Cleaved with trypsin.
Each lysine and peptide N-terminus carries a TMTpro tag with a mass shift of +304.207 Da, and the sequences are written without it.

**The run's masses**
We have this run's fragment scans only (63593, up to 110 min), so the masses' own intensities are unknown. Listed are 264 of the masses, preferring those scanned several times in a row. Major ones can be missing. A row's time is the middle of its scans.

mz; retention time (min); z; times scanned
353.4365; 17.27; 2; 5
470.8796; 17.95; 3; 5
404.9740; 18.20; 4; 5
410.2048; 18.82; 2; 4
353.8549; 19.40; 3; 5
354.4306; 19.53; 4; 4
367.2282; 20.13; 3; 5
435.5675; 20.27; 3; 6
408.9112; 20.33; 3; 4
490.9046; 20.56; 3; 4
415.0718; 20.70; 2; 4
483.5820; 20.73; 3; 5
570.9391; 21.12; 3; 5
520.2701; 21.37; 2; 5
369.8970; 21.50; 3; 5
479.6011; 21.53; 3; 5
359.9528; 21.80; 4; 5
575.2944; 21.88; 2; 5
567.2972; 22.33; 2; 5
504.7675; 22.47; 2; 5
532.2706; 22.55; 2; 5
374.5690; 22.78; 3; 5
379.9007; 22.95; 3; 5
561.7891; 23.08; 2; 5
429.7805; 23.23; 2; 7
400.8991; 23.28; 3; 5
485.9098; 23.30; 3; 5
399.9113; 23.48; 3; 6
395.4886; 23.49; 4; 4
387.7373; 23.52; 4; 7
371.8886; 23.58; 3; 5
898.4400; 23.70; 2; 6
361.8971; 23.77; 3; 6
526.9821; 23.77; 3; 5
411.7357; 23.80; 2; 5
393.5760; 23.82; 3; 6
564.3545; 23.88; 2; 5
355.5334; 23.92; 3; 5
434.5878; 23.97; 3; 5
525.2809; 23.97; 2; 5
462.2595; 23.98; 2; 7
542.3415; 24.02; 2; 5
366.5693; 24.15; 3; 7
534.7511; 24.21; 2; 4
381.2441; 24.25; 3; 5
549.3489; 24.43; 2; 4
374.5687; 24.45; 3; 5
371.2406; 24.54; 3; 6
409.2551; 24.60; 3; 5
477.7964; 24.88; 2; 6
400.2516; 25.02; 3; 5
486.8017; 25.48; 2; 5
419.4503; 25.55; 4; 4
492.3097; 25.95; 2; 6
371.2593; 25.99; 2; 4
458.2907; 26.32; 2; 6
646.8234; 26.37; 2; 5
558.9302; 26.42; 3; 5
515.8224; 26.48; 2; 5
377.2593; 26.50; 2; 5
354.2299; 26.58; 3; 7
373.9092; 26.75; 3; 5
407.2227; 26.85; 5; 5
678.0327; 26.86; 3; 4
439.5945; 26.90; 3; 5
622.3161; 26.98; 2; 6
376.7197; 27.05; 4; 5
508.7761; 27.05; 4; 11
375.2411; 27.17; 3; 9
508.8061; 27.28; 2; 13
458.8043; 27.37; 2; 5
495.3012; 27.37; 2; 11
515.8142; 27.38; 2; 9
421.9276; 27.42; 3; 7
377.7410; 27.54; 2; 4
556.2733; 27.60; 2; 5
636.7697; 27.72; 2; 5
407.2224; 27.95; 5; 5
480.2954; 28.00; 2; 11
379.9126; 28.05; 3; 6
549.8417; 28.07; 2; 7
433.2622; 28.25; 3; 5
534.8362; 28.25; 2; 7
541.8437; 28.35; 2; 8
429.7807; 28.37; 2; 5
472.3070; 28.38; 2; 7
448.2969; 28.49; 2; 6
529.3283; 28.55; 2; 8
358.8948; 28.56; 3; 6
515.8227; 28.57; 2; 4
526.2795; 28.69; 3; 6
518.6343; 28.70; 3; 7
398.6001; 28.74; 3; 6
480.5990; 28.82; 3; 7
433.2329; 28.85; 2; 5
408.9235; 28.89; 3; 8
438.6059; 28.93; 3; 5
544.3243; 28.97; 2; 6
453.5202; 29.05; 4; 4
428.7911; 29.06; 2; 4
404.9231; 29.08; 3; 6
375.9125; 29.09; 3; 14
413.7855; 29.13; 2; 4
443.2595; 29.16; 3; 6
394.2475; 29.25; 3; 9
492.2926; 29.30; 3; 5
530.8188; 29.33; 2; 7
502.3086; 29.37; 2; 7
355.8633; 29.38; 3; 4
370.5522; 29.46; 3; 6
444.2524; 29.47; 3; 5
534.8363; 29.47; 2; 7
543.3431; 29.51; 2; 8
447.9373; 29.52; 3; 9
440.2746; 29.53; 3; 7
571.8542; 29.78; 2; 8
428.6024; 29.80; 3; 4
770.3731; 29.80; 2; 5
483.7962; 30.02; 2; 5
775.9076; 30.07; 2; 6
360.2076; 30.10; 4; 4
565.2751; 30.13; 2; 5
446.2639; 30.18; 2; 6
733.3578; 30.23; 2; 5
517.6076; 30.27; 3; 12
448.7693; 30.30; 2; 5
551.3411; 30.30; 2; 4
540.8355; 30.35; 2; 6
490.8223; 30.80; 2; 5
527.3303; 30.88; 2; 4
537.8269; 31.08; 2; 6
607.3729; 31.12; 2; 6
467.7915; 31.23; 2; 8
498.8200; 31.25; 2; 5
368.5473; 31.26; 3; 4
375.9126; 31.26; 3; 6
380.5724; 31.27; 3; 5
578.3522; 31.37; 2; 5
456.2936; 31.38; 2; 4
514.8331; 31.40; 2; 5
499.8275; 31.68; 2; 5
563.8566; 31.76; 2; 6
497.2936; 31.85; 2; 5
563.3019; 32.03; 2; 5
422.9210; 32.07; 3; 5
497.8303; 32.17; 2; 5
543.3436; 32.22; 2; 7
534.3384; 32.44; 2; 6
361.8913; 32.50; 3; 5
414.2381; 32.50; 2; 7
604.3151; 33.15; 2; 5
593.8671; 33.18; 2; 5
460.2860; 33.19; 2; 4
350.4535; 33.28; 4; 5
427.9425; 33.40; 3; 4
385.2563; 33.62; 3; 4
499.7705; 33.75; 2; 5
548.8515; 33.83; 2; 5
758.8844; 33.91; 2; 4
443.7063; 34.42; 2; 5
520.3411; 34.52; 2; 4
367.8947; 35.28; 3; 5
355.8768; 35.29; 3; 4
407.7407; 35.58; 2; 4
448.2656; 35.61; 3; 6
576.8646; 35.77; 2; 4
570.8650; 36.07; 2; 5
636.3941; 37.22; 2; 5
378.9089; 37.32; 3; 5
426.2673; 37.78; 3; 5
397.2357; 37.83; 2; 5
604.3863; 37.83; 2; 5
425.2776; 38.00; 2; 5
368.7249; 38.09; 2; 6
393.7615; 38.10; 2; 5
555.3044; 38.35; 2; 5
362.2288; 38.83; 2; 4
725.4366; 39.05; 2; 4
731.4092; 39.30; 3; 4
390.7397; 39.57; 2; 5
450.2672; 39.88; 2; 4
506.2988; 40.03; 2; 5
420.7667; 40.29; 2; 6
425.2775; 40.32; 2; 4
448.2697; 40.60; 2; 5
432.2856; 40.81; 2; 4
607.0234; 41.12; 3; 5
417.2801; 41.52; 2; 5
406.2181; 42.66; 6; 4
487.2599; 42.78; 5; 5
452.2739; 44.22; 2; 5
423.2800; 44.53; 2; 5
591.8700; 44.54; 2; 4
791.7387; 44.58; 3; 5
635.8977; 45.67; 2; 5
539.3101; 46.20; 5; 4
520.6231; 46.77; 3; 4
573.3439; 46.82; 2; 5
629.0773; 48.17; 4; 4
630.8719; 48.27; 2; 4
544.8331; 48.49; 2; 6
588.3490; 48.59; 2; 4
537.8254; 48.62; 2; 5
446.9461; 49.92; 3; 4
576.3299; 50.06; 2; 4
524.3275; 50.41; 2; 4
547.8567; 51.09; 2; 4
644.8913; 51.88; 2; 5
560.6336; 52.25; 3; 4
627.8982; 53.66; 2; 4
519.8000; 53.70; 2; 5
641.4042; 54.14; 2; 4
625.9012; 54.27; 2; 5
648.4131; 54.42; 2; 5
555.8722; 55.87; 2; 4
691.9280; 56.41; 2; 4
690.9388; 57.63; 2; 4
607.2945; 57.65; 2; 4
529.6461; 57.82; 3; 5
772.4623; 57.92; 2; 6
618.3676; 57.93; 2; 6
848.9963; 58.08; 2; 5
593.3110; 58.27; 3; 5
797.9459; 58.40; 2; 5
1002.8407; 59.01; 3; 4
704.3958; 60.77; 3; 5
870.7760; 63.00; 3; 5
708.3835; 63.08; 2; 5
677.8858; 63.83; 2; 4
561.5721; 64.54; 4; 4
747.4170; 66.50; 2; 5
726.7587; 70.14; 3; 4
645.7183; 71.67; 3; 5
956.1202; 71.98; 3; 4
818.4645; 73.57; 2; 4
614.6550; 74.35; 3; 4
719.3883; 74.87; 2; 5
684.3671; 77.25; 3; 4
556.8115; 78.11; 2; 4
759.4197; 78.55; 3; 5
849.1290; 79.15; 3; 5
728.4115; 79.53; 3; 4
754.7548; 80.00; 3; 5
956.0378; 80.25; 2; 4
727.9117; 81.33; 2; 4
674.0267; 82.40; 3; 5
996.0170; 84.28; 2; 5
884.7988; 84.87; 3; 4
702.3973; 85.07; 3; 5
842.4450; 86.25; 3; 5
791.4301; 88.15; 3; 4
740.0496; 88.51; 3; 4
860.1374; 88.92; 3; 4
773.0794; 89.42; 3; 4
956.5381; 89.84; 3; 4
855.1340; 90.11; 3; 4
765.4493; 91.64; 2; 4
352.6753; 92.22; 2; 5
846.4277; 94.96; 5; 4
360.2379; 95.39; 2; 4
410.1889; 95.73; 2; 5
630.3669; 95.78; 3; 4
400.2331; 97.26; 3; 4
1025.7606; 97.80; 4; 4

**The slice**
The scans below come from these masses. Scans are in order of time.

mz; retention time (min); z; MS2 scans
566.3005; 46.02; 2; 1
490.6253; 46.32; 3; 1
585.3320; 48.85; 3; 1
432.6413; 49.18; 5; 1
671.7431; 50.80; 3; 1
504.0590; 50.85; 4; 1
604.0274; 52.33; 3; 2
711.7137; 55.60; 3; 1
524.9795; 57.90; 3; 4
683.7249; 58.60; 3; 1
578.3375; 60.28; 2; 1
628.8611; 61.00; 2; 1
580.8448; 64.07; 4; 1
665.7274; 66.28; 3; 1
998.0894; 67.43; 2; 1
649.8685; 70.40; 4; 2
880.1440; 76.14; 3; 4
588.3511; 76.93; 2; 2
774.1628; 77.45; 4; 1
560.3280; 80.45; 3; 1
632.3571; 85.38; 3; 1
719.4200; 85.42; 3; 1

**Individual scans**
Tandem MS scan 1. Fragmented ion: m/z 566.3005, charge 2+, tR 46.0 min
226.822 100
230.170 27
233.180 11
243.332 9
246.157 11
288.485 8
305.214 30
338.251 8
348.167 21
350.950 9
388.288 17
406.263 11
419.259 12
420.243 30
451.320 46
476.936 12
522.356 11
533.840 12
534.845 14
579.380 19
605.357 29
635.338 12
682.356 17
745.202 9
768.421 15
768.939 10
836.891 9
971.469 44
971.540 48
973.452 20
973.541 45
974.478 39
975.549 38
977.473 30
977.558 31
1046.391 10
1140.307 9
Fragment assignments: nothing assigned
Best match: not identified

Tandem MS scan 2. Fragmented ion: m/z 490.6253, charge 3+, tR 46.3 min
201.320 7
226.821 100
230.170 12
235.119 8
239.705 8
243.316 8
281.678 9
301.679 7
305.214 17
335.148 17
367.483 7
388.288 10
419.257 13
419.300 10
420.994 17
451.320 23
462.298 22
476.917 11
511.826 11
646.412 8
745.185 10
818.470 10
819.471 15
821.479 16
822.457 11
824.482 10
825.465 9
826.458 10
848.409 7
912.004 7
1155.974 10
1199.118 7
Fragment assignments: nothing assigned
Best match: unassigned

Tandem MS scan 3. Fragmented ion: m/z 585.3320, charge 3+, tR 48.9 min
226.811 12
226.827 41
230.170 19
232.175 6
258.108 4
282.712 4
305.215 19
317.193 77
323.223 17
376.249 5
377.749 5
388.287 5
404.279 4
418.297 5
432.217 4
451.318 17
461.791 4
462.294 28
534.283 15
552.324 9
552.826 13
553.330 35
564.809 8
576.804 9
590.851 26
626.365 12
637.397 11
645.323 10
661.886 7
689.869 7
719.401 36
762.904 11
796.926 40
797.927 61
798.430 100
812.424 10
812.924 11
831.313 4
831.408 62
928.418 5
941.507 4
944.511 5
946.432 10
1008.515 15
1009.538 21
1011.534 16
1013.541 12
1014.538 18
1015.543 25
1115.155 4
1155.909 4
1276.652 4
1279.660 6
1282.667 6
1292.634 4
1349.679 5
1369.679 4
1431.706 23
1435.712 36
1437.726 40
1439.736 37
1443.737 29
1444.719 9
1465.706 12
Fragment assignments:
- 317.193: y3+ +AAR
- 432.217: y4+ +D
- 645.323: y7+ +AAA
- 831.408: y8+ +W
- 946.432: y9+ +D
- 689.869: y10++ +K
- 376.249: b1+ +A
- 462.294: b3++ +KD
- 590.851: b5++ +WA
- 626.365: b6++ +A
- 661.886: b7++ +A
- 719.401: b8++ +D
- 928.418: y9-H2O+
- 258.108: int(AAD)
- 305.215: tag ion
Best match: AKDWAAADAAR
Estimated confidence: 0.99

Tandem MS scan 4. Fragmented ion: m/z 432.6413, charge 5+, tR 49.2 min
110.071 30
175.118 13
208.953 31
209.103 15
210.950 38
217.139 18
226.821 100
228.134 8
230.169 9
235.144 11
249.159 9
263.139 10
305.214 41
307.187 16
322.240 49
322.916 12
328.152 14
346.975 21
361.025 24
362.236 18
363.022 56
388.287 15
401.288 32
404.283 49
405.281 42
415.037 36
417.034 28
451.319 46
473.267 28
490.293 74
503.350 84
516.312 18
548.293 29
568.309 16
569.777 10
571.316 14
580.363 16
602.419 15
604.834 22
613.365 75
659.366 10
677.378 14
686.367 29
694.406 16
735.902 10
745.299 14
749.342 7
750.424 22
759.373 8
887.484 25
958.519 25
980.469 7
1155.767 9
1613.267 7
Fragment assignments:
- 175.118: y1+ +R
- 401.288: y3+ +IL
- 516.312: y4+ +D
- 613.365: y5+ +P
- 307.187: y5++
- 750.424: y6+ +H
- 887.484: y7+ +H
- 958.519: y8+ +A
- 548.293: y9++ +H
- 604.834: y10++ +L
- 686.367: y11++ +Y
- 735.902: y12++ +V
- 490.293: b2+ +QG
- 473.267: b2-NH3+
- 405.281: a1+
- 228.134: int(GAV)
- 110.071: imm. H
- 305.214: tag ion
Best match: QGAGAVYLHAHHPDILR
Estimated confidence: 0.99

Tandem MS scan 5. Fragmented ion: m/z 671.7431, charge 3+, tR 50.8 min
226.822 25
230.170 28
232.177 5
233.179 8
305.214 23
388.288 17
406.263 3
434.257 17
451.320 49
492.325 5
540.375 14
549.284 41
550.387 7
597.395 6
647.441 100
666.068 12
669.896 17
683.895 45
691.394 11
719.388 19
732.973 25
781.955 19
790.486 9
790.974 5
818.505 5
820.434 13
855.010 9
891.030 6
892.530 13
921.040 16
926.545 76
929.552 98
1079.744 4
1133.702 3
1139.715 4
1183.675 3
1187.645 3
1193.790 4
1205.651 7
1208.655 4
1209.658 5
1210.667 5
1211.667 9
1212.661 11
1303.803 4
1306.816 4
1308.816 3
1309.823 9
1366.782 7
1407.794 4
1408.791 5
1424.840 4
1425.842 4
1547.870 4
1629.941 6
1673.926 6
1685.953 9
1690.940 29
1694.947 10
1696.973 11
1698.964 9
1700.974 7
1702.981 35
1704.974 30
Fragment assignments:
- 451.320: y1+ +K
- 550.387: y2+ +V
- 647.441: y3+ +P
- 1079.744: y4+ +K
- 540.375: y4++
- 1193.790: y5+ +N
- 597.395: y5++
- 732.973: y8++ +GLT
- 790.486: y9++ +D
- 434.257: b1+ +E
- 549.284: b2+ +D
- 719.388: b4+ +GL
- 820.434: b5+ +T
- 1366.782: b7+ +NK
- 683.895: b7++
- 781.955: b9++ +PV
- 406.263: a1+
- 691.394: a4+
- 666.068: precursor-NH3+++
- 305.214: tag ion
Best match: EDGLTNKPVK
Estimated confidence: 0.99

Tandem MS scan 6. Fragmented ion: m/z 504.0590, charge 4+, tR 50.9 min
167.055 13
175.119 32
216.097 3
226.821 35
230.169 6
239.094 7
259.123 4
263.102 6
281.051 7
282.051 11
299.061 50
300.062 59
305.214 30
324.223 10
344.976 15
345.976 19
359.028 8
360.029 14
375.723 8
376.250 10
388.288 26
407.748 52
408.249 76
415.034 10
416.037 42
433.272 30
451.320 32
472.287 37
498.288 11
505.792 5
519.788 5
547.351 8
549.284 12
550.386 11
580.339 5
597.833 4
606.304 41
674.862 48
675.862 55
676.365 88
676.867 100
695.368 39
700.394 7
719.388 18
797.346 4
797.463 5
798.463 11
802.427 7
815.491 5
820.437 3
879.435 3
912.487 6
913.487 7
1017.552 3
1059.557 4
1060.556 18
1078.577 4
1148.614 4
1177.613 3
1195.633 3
Same neutral mass as scan 5, in a different charge state and at about the same time. Shared peaks include that scan's b2+, b4+, b5+, y1+ and y2+.
Fragment assignments:
- 451.320: y1+ +K
- 550.386: y2+ +V
- 324.223: y3++ +P
- 549.284: b2+ +ED
- 606.304: b3+ +G
- 719.388: b4+ +L
- 820.437: b5+ +T
- 802.427: b5-H2O+
- 305.214: tag ion
Best match: EDGLTNKPVK
Estimated confidence: 0.90

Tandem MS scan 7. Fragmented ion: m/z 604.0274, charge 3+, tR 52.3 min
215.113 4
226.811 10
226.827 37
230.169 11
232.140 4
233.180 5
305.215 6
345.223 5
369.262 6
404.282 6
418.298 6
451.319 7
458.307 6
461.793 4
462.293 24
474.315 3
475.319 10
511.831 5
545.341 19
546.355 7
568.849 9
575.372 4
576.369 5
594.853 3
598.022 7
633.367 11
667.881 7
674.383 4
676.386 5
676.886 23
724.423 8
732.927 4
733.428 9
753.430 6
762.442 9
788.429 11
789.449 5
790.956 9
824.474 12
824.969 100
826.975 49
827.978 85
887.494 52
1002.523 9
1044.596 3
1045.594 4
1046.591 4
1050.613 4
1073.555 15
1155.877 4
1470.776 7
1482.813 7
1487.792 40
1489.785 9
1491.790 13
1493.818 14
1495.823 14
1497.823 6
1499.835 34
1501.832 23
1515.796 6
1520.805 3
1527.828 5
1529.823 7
Fragment assignments:
- 232.140: y2+ +GR
- 345.223: y3+ +I
- 458.307: y4+ +L
- 545.341: y5+ +S
- 674.383: y6+ +E
- 788.429: y7+ +N
- 887.494: y8+ +V
- 1002.523: y9+ +D
- 1073.555: y10+ +A
- 369.262: b1++ +K
- 462.293: b3++ +AD
- 511.831: b4++ +V
- 568.849: b5++ +N
- 633.367: b6++ +E
- 676.886: b7++ +S
- 733.428: b8++ +L
- 215.113: y2-NH3+
- 667.881: b7-H2O++
- 724.423: b8-H2O++
- 598.022: precursor-H2O+++
- 305.215: tag ion
Best match: KADVNESLIGR
Estimated confidence: 0.99

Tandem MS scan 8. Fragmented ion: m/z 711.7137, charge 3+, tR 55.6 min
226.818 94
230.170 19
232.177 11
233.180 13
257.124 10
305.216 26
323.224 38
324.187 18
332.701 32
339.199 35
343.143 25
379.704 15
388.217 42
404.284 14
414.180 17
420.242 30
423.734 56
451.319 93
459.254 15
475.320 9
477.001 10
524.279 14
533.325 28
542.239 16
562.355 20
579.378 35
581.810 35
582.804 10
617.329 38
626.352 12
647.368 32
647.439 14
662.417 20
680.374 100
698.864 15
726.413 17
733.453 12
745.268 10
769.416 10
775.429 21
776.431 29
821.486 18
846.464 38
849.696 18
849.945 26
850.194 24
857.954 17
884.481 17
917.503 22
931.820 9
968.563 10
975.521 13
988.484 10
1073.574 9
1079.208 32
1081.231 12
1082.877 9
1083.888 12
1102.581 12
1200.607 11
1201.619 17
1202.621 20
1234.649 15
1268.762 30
Fragment assignments:
- 451.319: y1+ +K
- 579.378: y2+ +Q
- 726.413: y3+ +M(ox)
- 884.481: y5+ +SA
- 420.242: b1+ +D
- 533.325: b2+ +I
- 647.368: b3+ +N
- 775.429: b4+ +Q
- 846.464: b5+ +A
- 917.503: b6+ +A
- 1102.581: b8+ +GQ
- 562.355: y2-NH3+
- 662.417: y3-CH4SO+
- 733.453: y4-CH4SO+
- 257.124: int(AGQ)
- 305.216: tag ion
Best match: DINQAAGQFSAM(ox)QK
Estimated confidence: 0.99

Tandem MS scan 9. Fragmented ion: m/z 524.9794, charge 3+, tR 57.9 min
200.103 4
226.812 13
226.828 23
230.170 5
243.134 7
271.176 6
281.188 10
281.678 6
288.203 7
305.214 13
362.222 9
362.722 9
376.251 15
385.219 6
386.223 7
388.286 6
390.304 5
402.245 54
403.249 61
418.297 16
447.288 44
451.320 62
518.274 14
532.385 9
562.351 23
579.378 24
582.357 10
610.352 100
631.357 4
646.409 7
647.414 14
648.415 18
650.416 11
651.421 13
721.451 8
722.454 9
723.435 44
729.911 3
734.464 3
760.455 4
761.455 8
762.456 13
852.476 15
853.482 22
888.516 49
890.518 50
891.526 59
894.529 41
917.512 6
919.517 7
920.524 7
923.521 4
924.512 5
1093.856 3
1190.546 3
Fragment assignments:
- 451.320: y1+ +K
- 579.378: y2+ +Q
- 650.416: y3+ +A
- 721.451: y4+ +A
- 376.251: b1+ +A
- 447.288: b2+ +A
- 610.352: b3+ +Y
- 723.435: b4+ +L
- 852.476: b5+ +E
- 923.521: b6+ +A
- 562.351: y2-NH3+
- 281.678: y2-NH3++
- 582.357: a3+
- 305.214: tag ion
Best match: AAYLEAAQK
Estimated confidence: 0.99

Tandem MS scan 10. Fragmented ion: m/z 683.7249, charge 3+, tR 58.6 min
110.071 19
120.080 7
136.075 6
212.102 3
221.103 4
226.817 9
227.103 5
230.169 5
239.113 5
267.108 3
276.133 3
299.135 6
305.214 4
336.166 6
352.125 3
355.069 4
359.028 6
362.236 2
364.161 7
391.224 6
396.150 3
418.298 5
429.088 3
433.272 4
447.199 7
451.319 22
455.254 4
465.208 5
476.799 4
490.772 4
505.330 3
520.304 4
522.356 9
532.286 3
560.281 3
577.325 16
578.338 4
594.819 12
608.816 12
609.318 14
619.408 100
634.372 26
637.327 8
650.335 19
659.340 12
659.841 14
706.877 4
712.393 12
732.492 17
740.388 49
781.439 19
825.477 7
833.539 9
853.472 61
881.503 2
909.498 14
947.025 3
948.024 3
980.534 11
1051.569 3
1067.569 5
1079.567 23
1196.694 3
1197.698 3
Fragment assignments:
- 451.319: y1+ +K
- 522.356: y2+ +A
- 619.408: y3+ +P
- 732.492: y4+ +L
- 833.539: y5+ +T
- 1196.694: y8+ +PEH
- 362.236: b1+ +G
- 433.272: b2+ +A
- 520.304: b3+ +S
- 577.325: b4+ +G
- 740.388: b5+ +Y
- 853.472: b6+ +L
- 1079.567: b8+ +PE
- 608.816: b9++ +H
- 659.340: b10++ +T
- 505.330: y2-NH3+
- 476.799: y6-H2O++
- 650.335: b10-H2O++
- 706.877: b11-H2O++
- 712.393: a5+
- 825.477: a6+
- 1051.569: a8+
- 221.103: int(HT-H2O)
- 227.103: int(PE)
- 239.113: int(HT)
- 267.108: int(EH)
- 364.161: int(PEH)
- 465.208: int(PEHT)
- 110.071: imm. H
- 136.075: imm. Y
- 305.214: tag ion
- 609.318: b9++ iso1
- 659.841: b10++ iso1
- 1197.698: y8+ iso1
Best match: GASGYLPEHTLPAK
Estimated confidence: 0.99

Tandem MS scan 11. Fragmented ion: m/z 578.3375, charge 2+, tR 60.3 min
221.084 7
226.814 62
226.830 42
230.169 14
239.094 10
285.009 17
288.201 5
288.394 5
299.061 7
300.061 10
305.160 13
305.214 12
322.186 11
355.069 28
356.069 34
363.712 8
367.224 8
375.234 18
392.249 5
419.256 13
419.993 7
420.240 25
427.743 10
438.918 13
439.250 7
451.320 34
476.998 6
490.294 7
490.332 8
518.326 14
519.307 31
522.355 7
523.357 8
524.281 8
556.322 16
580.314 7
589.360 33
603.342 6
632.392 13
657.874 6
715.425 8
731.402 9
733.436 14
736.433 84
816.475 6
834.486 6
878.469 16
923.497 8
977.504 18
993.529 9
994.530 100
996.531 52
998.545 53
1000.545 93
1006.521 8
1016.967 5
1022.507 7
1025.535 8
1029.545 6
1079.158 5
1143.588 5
Fragment assignments:
- 322.186: y2+ +FR
- 524.281: y4+ +TT
- 736.433: y6+ +VI
- 420.240: b1+ +D
- 519.307: b2+ +V
- 632.392: b3+ +I
- 733.436: b4+ +T
- 834.486: b5+ +T
- 305.160: y2-NH3+
- 715.425: b4-H2O+
- 816.475: b5-H2O+
- 392.249: a1+
- 305.214: tag ion
Best match: DVITTFR
Estimated confidence: 0.95
Probable second peptide in the scan: NVAHQFQLDSLR, charge 3, m/z 577.99; its peaks: y2+ 288.201, y3+ 375.234, b2+ 518.326, b3+ 589.360, y5+ 603.342, y6+ 731.402, y7+ 878.469, y8+ 1006.521, y9+ 1143.588

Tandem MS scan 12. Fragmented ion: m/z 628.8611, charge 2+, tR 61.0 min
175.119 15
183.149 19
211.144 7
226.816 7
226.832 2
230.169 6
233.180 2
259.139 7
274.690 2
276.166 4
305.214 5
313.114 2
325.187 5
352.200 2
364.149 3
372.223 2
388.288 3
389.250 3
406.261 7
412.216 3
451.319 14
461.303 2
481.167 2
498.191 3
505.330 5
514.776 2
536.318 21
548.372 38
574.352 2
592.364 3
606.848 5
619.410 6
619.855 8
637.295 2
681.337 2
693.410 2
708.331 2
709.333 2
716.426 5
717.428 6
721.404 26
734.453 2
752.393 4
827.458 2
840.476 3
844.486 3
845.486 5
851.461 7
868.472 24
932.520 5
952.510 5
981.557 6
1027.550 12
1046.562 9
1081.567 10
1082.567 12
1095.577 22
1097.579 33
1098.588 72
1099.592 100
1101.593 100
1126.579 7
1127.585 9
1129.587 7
Fragment assignments:
- 175.119: y1+ +R
- 276.166: y2+ +T
- 389.250: y3+ +I
- 536.318: y4+ +F
- 752.393: y6+ +SE
- 851.461: y7+ +V
- 406.261: b1+ +T
- 505.330: b2+ +V
- 592.364: b3+ +S
- 721.404: b4+ +E
- 868.472: b5+ +F
- 981.557: b6+ +I
- 259.139: y2-NH3+
- 372.223: y3-NH3+
- 574.352: b3-H2O+
- 693.410: a4+
- 840.476: a5+
- 619.855: precursor-H2O++
- 305.214: tag ion
Best match: TVSEFITR
Estimated confidence: 0.99

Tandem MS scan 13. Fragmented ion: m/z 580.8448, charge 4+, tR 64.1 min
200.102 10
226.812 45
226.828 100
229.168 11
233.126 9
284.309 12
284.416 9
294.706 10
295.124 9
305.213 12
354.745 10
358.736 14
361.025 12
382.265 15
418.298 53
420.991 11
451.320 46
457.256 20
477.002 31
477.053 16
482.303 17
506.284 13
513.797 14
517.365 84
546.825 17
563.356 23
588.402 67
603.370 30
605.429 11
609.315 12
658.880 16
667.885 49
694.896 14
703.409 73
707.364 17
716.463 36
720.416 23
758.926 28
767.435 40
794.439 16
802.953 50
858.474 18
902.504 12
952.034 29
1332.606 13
Fragment assignments:
- 382.265: y3++ +RKR
- 482.303: y5++ +AE
- 546.825: y6++ +E
- 603.370: y7++ +I
- 667.885: y8++ +E
- 703.409: y9++ +A
- 767.435: y10++ +Q
- 802.953: y11++ +A
- 902.504: y13++ +AQ
- 952.034: y14++ +V
- 418.298: b1+ +I
- 517.365: b2+ +V
- 588.402: b3+ +A
- 716.463: b4+ +Q
- 658.880: y8-H2O++
- 694.896: y9-NH3++
- 758.926: y10-NH3++
- 794.439: y11-NH3++
- 858.474: y12-NH3++
- 200.102: int(AQ)
- 305.213: tag ion
Best match: IVAQAQAEIEAERKR
Estimated confidence: 0.99

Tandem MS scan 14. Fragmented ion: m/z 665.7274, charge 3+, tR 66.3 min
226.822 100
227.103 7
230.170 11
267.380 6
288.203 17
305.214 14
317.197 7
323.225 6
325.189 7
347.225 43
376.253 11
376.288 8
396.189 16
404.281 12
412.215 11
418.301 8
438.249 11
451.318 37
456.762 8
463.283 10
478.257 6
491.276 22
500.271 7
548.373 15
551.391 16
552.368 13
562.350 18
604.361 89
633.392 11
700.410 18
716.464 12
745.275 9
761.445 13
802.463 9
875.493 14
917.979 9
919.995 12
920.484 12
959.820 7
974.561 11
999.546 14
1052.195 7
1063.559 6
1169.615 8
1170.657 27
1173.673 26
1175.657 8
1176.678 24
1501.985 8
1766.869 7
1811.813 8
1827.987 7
Fragment assignments:
- 451.318: y1+ +K
- 552.368: y2+ +T
- 376.253: b1+ +A
- 463.283: b2+ +S
- 562.350: b3+ +V
- 633.392: b4+ +A
- 761.445: b5+ +Q
- 875.493: b6+ +N
- 974.561: b7+ +V
- 305.214: tag ion
Best match: ASVAQNVILNETK
Estimated confidence: 0.99

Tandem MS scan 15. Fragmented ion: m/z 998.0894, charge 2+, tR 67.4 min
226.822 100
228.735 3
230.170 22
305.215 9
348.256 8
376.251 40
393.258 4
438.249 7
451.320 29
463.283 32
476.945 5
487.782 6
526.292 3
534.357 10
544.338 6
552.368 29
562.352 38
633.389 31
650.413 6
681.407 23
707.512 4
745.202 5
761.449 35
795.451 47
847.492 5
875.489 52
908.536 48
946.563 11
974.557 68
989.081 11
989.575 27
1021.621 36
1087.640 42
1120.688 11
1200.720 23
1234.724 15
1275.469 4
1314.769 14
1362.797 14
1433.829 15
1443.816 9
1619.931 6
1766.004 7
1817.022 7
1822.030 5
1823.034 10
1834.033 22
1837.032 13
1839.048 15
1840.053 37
Same neutral mass as scan 14, at another charge. The peaks in common include that scan's b2+, b3+, b4+, b5+, b6+, b7+, y1+ and y2+.
Fragment assignments:
- 451.320: y1+ +K
- 552.368: y2+ +T
- 681.407: y3+ +E
- 795.451: y4+ +N
- 908.536: y5+ +L
- 1021.621: y6+ +I
- 1120.688: y7+ +V
- 1234.724: y8+ +N
- 1362.797: y9+ +Q
- 1433.829: y10+ +A
- 1619.931: y12+ +SV
- 376.251: b1+ +A
- 463.283: b2+ +S
- 562.352: b3+ +V
- 633.389: b4+ +A
- 761.449: b5+ +Q
- 875.489: b6+ +N
- 974.557: b7+ +V
- 1087.640: b8+ +I
- 1200.720: b9+ +L
- 1314.769: b10+ +N
- 1443.816: b11+ +E
- 544.338: b3-H2O+
- 348.256: a1+
- 534.357: a3+
- 847.492: a6+
- 946.563: a7+
- 989.081: precursor-H2O++
- 989.575: precursor-NH3++
- 305.215: tag ion
Best match: ASVAQNVILNETK
Estimated confidence: 0.99

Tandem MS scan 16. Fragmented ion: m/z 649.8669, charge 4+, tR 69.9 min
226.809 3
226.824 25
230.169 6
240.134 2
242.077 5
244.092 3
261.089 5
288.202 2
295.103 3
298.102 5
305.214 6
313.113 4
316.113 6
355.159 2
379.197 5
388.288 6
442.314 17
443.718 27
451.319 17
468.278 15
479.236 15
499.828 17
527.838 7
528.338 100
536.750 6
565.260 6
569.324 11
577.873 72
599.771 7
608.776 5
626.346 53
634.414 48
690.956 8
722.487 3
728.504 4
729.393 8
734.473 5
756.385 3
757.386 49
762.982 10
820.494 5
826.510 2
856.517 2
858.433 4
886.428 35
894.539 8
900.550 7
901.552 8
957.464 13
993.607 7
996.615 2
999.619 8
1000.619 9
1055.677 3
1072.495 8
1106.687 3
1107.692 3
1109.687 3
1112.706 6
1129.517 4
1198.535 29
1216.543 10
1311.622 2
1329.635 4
Fragment assignments:
- 451.319: y1+ +K
- 442.314: y2++ +K
- 499.828: y3++ +D
- 1055.677: y4+ +G
- 528.338: y4++
- 577.873: y5++ +V
- 634.414: y6++ +L
- 690.956: y7++ +L
- 734.473: y8++ +S
- 762.982: y9++ +G
- 820.494: y10++ +D
- 468.278: b1+ +Y
- 569.324: b2+ +T
- 626.346: b3+ +G
- 757.386: b4+ +M
- 886.428: b5+ +E
- 957.464: b6+ +A
- 1072.495: b7+ +D
- 1129.517: b8+ +G
- 1216.543: b9+ +S
- 1329.635: b10+ +L
- 1198.535: b9-H2O+
- 1311.622: b10-H2O+
- 729.393: a4+
- 858.433: a5+
- 244.092: int(ADG)
- 261.089: int(ME)
- 298.102: int(EAD-H2O)
- 316.113: int(EAD)
- 305.214: tag ion
Best match: YTGMEADGSLLVGDKK
Estimated confidence: 0.99

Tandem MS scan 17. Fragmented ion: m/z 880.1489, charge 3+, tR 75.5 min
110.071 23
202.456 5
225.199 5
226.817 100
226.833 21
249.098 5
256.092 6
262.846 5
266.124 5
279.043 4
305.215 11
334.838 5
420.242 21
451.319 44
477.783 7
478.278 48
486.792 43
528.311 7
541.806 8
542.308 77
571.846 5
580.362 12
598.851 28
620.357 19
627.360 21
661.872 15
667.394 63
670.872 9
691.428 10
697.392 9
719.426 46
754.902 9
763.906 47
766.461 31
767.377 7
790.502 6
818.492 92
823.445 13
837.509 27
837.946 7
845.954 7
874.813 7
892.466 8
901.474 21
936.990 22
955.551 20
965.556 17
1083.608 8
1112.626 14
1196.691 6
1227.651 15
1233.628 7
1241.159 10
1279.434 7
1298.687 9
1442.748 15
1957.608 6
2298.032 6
Fragment assignments:
- 451.319: y1+ +K
- 580.362: y2+ +E
- 667.394: y3+ +S
- 766.461: y4+ +V
- 965.556: y6+ +QA
- 1112.626: y7+ +F
- 1227.651: y8+ +D
- 1298.687: y9+ +A
- 1442.748: y11+ +GS
- 420.242: b1+ +D
- 620.357: b3+ +LS
- 719.426: b4+ +V
- 818.492: b5+ +V
- 955.551: b6+ +H
- 478.278: b6++
- 1083.608: b7+ +Q
- 542.308: b7++
- 1196.691: b8+ +L
- 598.851: b8++
- 627.360: b9++ +G
- 670.872: b10++ +S
- 763.906: b12++ +AD
- 901.474: b14++ +FQ
- 936.990: b15++ +A
- 661.872: b10-H2O++
- 697.392: b11-H2O++
- 754.902: b12-H2O++
- 892.466: b14-H2O++
- 691.428: a4+
- 790.502: a5+
- 266.124: int(HQ)
- 110.071: imm. H
- 305.215: tag ion
Best match: DLSVVHQLGSADFQAVSEK
Estimated confidence: 0.99

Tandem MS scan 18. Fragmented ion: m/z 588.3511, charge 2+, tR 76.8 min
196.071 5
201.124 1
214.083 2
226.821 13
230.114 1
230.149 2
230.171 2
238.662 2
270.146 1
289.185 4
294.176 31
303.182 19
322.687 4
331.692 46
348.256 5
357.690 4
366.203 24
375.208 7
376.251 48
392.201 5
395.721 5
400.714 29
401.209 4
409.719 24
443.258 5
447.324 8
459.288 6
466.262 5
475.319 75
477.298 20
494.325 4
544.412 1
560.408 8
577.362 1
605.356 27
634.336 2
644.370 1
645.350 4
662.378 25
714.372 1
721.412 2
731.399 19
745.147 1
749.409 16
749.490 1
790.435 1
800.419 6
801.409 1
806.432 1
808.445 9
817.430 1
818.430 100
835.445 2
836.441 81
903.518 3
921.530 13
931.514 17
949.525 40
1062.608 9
Fragment assignments: nothing assigned
Best match: no confident match

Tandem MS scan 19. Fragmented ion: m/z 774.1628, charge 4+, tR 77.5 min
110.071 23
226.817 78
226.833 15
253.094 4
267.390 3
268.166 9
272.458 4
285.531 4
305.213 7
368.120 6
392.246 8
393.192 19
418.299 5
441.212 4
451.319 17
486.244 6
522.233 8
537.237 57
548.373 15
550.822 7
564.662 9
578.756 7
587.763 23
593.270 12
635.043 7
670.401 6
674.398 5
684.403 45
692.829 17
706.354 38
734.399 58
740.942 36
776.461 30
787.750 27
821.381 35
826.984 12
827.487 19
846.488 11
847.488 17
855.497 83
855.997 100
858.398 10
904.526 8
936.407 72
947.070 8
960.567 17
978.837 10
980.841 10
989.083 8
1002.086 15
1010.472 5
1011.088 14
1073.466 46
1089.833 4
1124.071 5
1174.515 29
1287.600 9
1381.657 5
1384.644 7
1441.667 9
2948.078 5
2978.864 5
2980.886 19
Fragment assignments:
- 393.192: y3+ +SMR
- 522.233: y4+ +E
- 593.270: y5+ +A
- 706.354: y6+ +L
- 821.381: y7+ +D
- 936.407: y8+ +D
- 1073.466: y9+ +H
- 537.237: y9++
- 1174.515: y10+ +T
- 587.763: y10++
- 1287.600: y11+ +L
- 1384.644: y12+ +P
- 692.829: y12++
- 1441.667: y13+ +G
- 1124.071: y21++
- 392.246: b1+ +S
- 734.399: b4+ +LND
- 847.488: b5+ +I
- 550.822: b7++ +PR
- 684.403: b10++ +PAV
- 740.942: b11++ +I
- 776.461: b12++ +A
- 826.984: b13++ +T
- 855.497: b14++ +G
- 960.567: b16++ +PL
- 1011.088: b17++ +T
- 578.756: y10-H2O++
- 846.488: b14-H2O++
- 1002.086: b17-H2O++
- 253.094: int(HD)
- 268.166: int(PAV)
- 368.120: int(HDD)
- 110.071: imm. H
- 305.213: tag ion
- 827.487: b13++ iso1
- 855.997: b14++ iso1
Best match: SLNDIPRPAVIATGPLTHDDLAESMR
Estimated confidence: 0.99

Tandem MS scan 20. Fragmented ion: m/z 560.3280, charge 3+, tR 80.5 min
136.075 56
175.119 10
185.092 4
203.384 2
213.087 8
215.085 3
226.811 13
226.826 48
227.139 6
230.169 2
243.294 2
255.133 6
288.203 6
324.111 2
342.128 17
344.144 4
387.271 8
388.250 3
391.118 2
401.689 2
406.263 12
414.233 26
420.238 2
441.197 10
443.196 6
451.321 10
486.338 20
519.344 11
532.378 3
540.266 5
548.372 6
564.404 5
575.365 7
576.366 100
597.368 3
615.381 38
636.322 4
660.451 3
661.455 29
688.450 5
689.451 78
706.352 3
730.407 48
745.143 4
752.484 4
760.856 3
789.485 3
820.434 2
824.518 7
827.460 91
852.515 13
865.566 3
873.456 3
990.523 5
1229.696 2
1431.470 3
Fragment assignments:
- 175.119: y1+ +R
- 288.203: y2+ +L
- 387.271: y3+ +V
- 486.338: y4+ +V
- 615.381: y5+ +E
- 730.407: y6+ +D
- 827.460: y7+ +P
- 414.233: y7++
- 990.523: y8+ +Y
- 406.263: b1+ +T
- 519.344: b2+ +L
- 576.366: b3+ +G
- 689.451: b4+ +L
- 852.515: b5+ +Y
- 597.368: y5-H2O+
- 548.372: a3+
- 661.455: a4+
- 824.518: a5+
- 185.092: int(PD-CO)
- 213.087: int(PD)
- 342.128: int(PDE)
- 344.144: int(DEV)
- 441.197: int(PDEV)
- 540.266: int(PDEVV)
- 136.075: imm. Y
Best match: TLGLYPDEVVLR
Estimated confidence: 0.99

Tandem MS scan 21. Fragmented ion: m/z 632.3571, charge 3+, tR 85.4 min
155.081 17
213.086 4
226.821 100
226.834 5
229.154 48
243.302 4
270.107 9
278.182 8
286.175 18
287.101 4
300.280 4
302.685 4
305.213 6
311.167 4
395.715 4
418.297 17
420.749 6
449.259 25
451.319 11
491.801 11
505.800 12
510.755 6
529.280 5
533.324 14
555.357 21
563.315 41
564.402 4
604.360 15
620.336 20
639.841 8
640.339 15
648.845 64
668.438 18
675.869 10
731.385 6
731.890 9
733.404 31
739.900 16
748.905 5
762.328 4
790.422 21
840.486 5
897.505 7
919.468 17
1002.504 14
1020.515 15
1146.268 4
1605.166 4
Fragment assignments:
- 229.154: y2+ +PL
- 286.175: y3+ +G
- 418.297: b1+ +L
- 555.357: b2+ +H
- 278.182: b2++
- 668.438: b3+ +I
- 840.486: b5+ +GD
- 420.749: b5++
- 897.505: b6+ +G
- 449.259: b6++
- 505.800: b7++ +L
- 563.315: b8++ +D
- 620.336: b9++ +N
- 648.845: b10++ +G
- 748.905: b12++ +VT
- 639.841: b10-H2O++
- 640.339: b10-NH3++
- 739.900: b12-H2O++
- 155.081: int(GP)
- 305.213: tag ion
Best match: LHIGDGLDNGVTIGPL
Estimated confidence: 0.99

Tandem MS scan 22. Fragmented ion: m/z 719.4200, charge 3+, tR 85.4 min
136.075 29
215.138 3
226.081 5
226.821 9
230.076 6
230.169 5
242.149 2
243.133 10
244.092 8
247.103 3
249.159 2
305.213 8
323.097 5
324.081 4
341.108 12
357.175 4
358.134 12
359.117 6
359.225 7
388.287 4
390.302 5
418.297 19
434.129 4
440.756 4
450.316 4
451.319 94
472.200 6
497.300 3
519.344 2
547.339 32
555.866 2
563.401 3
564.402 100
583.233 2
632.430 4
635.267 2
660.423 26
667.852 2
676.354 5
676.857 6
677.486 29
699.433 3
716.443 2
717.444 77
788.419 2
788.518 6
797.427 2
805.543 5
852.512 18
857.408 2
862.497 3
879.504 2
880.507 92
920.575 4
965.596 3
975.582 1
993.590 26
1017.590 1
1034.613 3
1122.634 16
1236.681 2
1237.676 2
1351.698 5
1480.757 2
Fragment assignments:
- 451.319: y1+ +K
- 564.402: y2+ +L
- 677.486: y3+ +L
- 805.543: y4+ +Q
- 920.575: y5+ +D
- 1034.613: y6+ +N
- 418.297: b1+ +I
- 547.339: b2+ +E
- 660.423: b3+ +I
- 717.444: b4+ +G
- 880.507: b5+ +Y
- 993.590: b6+ +L
- 1122.634: b7+ +E
- 1236.681: b8+ +N
- 1351.698: b9+ +D
- 788.518: y4-NH3+
- 1017.590: y6-NH3+
- 699.433: b4-H2O+
- 862.497: b5-H2O+
- 975.582: b6-H2O+
- 390.302: a1+
- 519.344: a2+
- 632.430: a3+
- 852.512: a5+
- 965.596: a6+
- 215.138: int(EI-CO)
- 226.081: int(EN-H2O)
- 230.076: int(ND)
- 242.149: int(QL)
- 243.133: int(EI)
- 244.092: int(EN)
- 341.108: int(END-H2O)
- 357.175: int(LEN)
- 358.134: int(NDQ)
- 359.117: int(END)
- 472.200: int(LEND)
- 136.075: imm. Y
- 305.213: tag ion
- 1237.676: b8+ iso1
Best match: IEIGYLENDQLLK
Estimated confidence: 0.99

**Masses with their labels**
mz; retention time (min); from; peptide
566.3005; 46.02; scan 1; unknown
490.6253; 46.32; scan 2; unknown
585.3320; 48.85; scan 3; AKDWAAADAAR
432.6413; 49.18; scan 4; QGAGAVYLHAHHPDILR
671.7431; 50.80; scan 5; EDGLTNKPVK
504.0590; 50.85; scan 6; EDGLTNKPVK
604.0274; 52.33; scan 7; KADVNESLIGR
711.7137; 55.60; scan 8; DINQAAGQFSAM(ox)QK
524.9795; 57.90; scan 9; AAYLEAAQK
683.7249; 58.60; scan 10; GASGYLPEHTLPAK
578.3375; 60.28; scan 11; DVITTFR
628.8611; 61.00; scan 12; TVSEFITR
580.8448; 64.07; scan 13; IVAQAQAEIEAERKR
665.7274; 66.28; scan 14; ASVAQNVILNETK
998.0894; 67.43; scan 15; ASVAQNVILNETK
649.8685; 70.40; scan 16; YTGMEADGSLLVGDKK
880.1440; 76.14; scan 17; DLSVVHQLGSADFQAVSEK
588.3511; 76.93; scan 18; unknown
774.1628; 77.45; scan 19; SLNDIPRPAVIATGPLTHDDLAESMR
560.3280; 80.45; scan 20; TLGLYPDEVVLR
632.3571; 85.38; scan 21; LHIGDGLDNGVTIGPL
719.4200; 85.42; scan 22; IEIGYLENDQLLK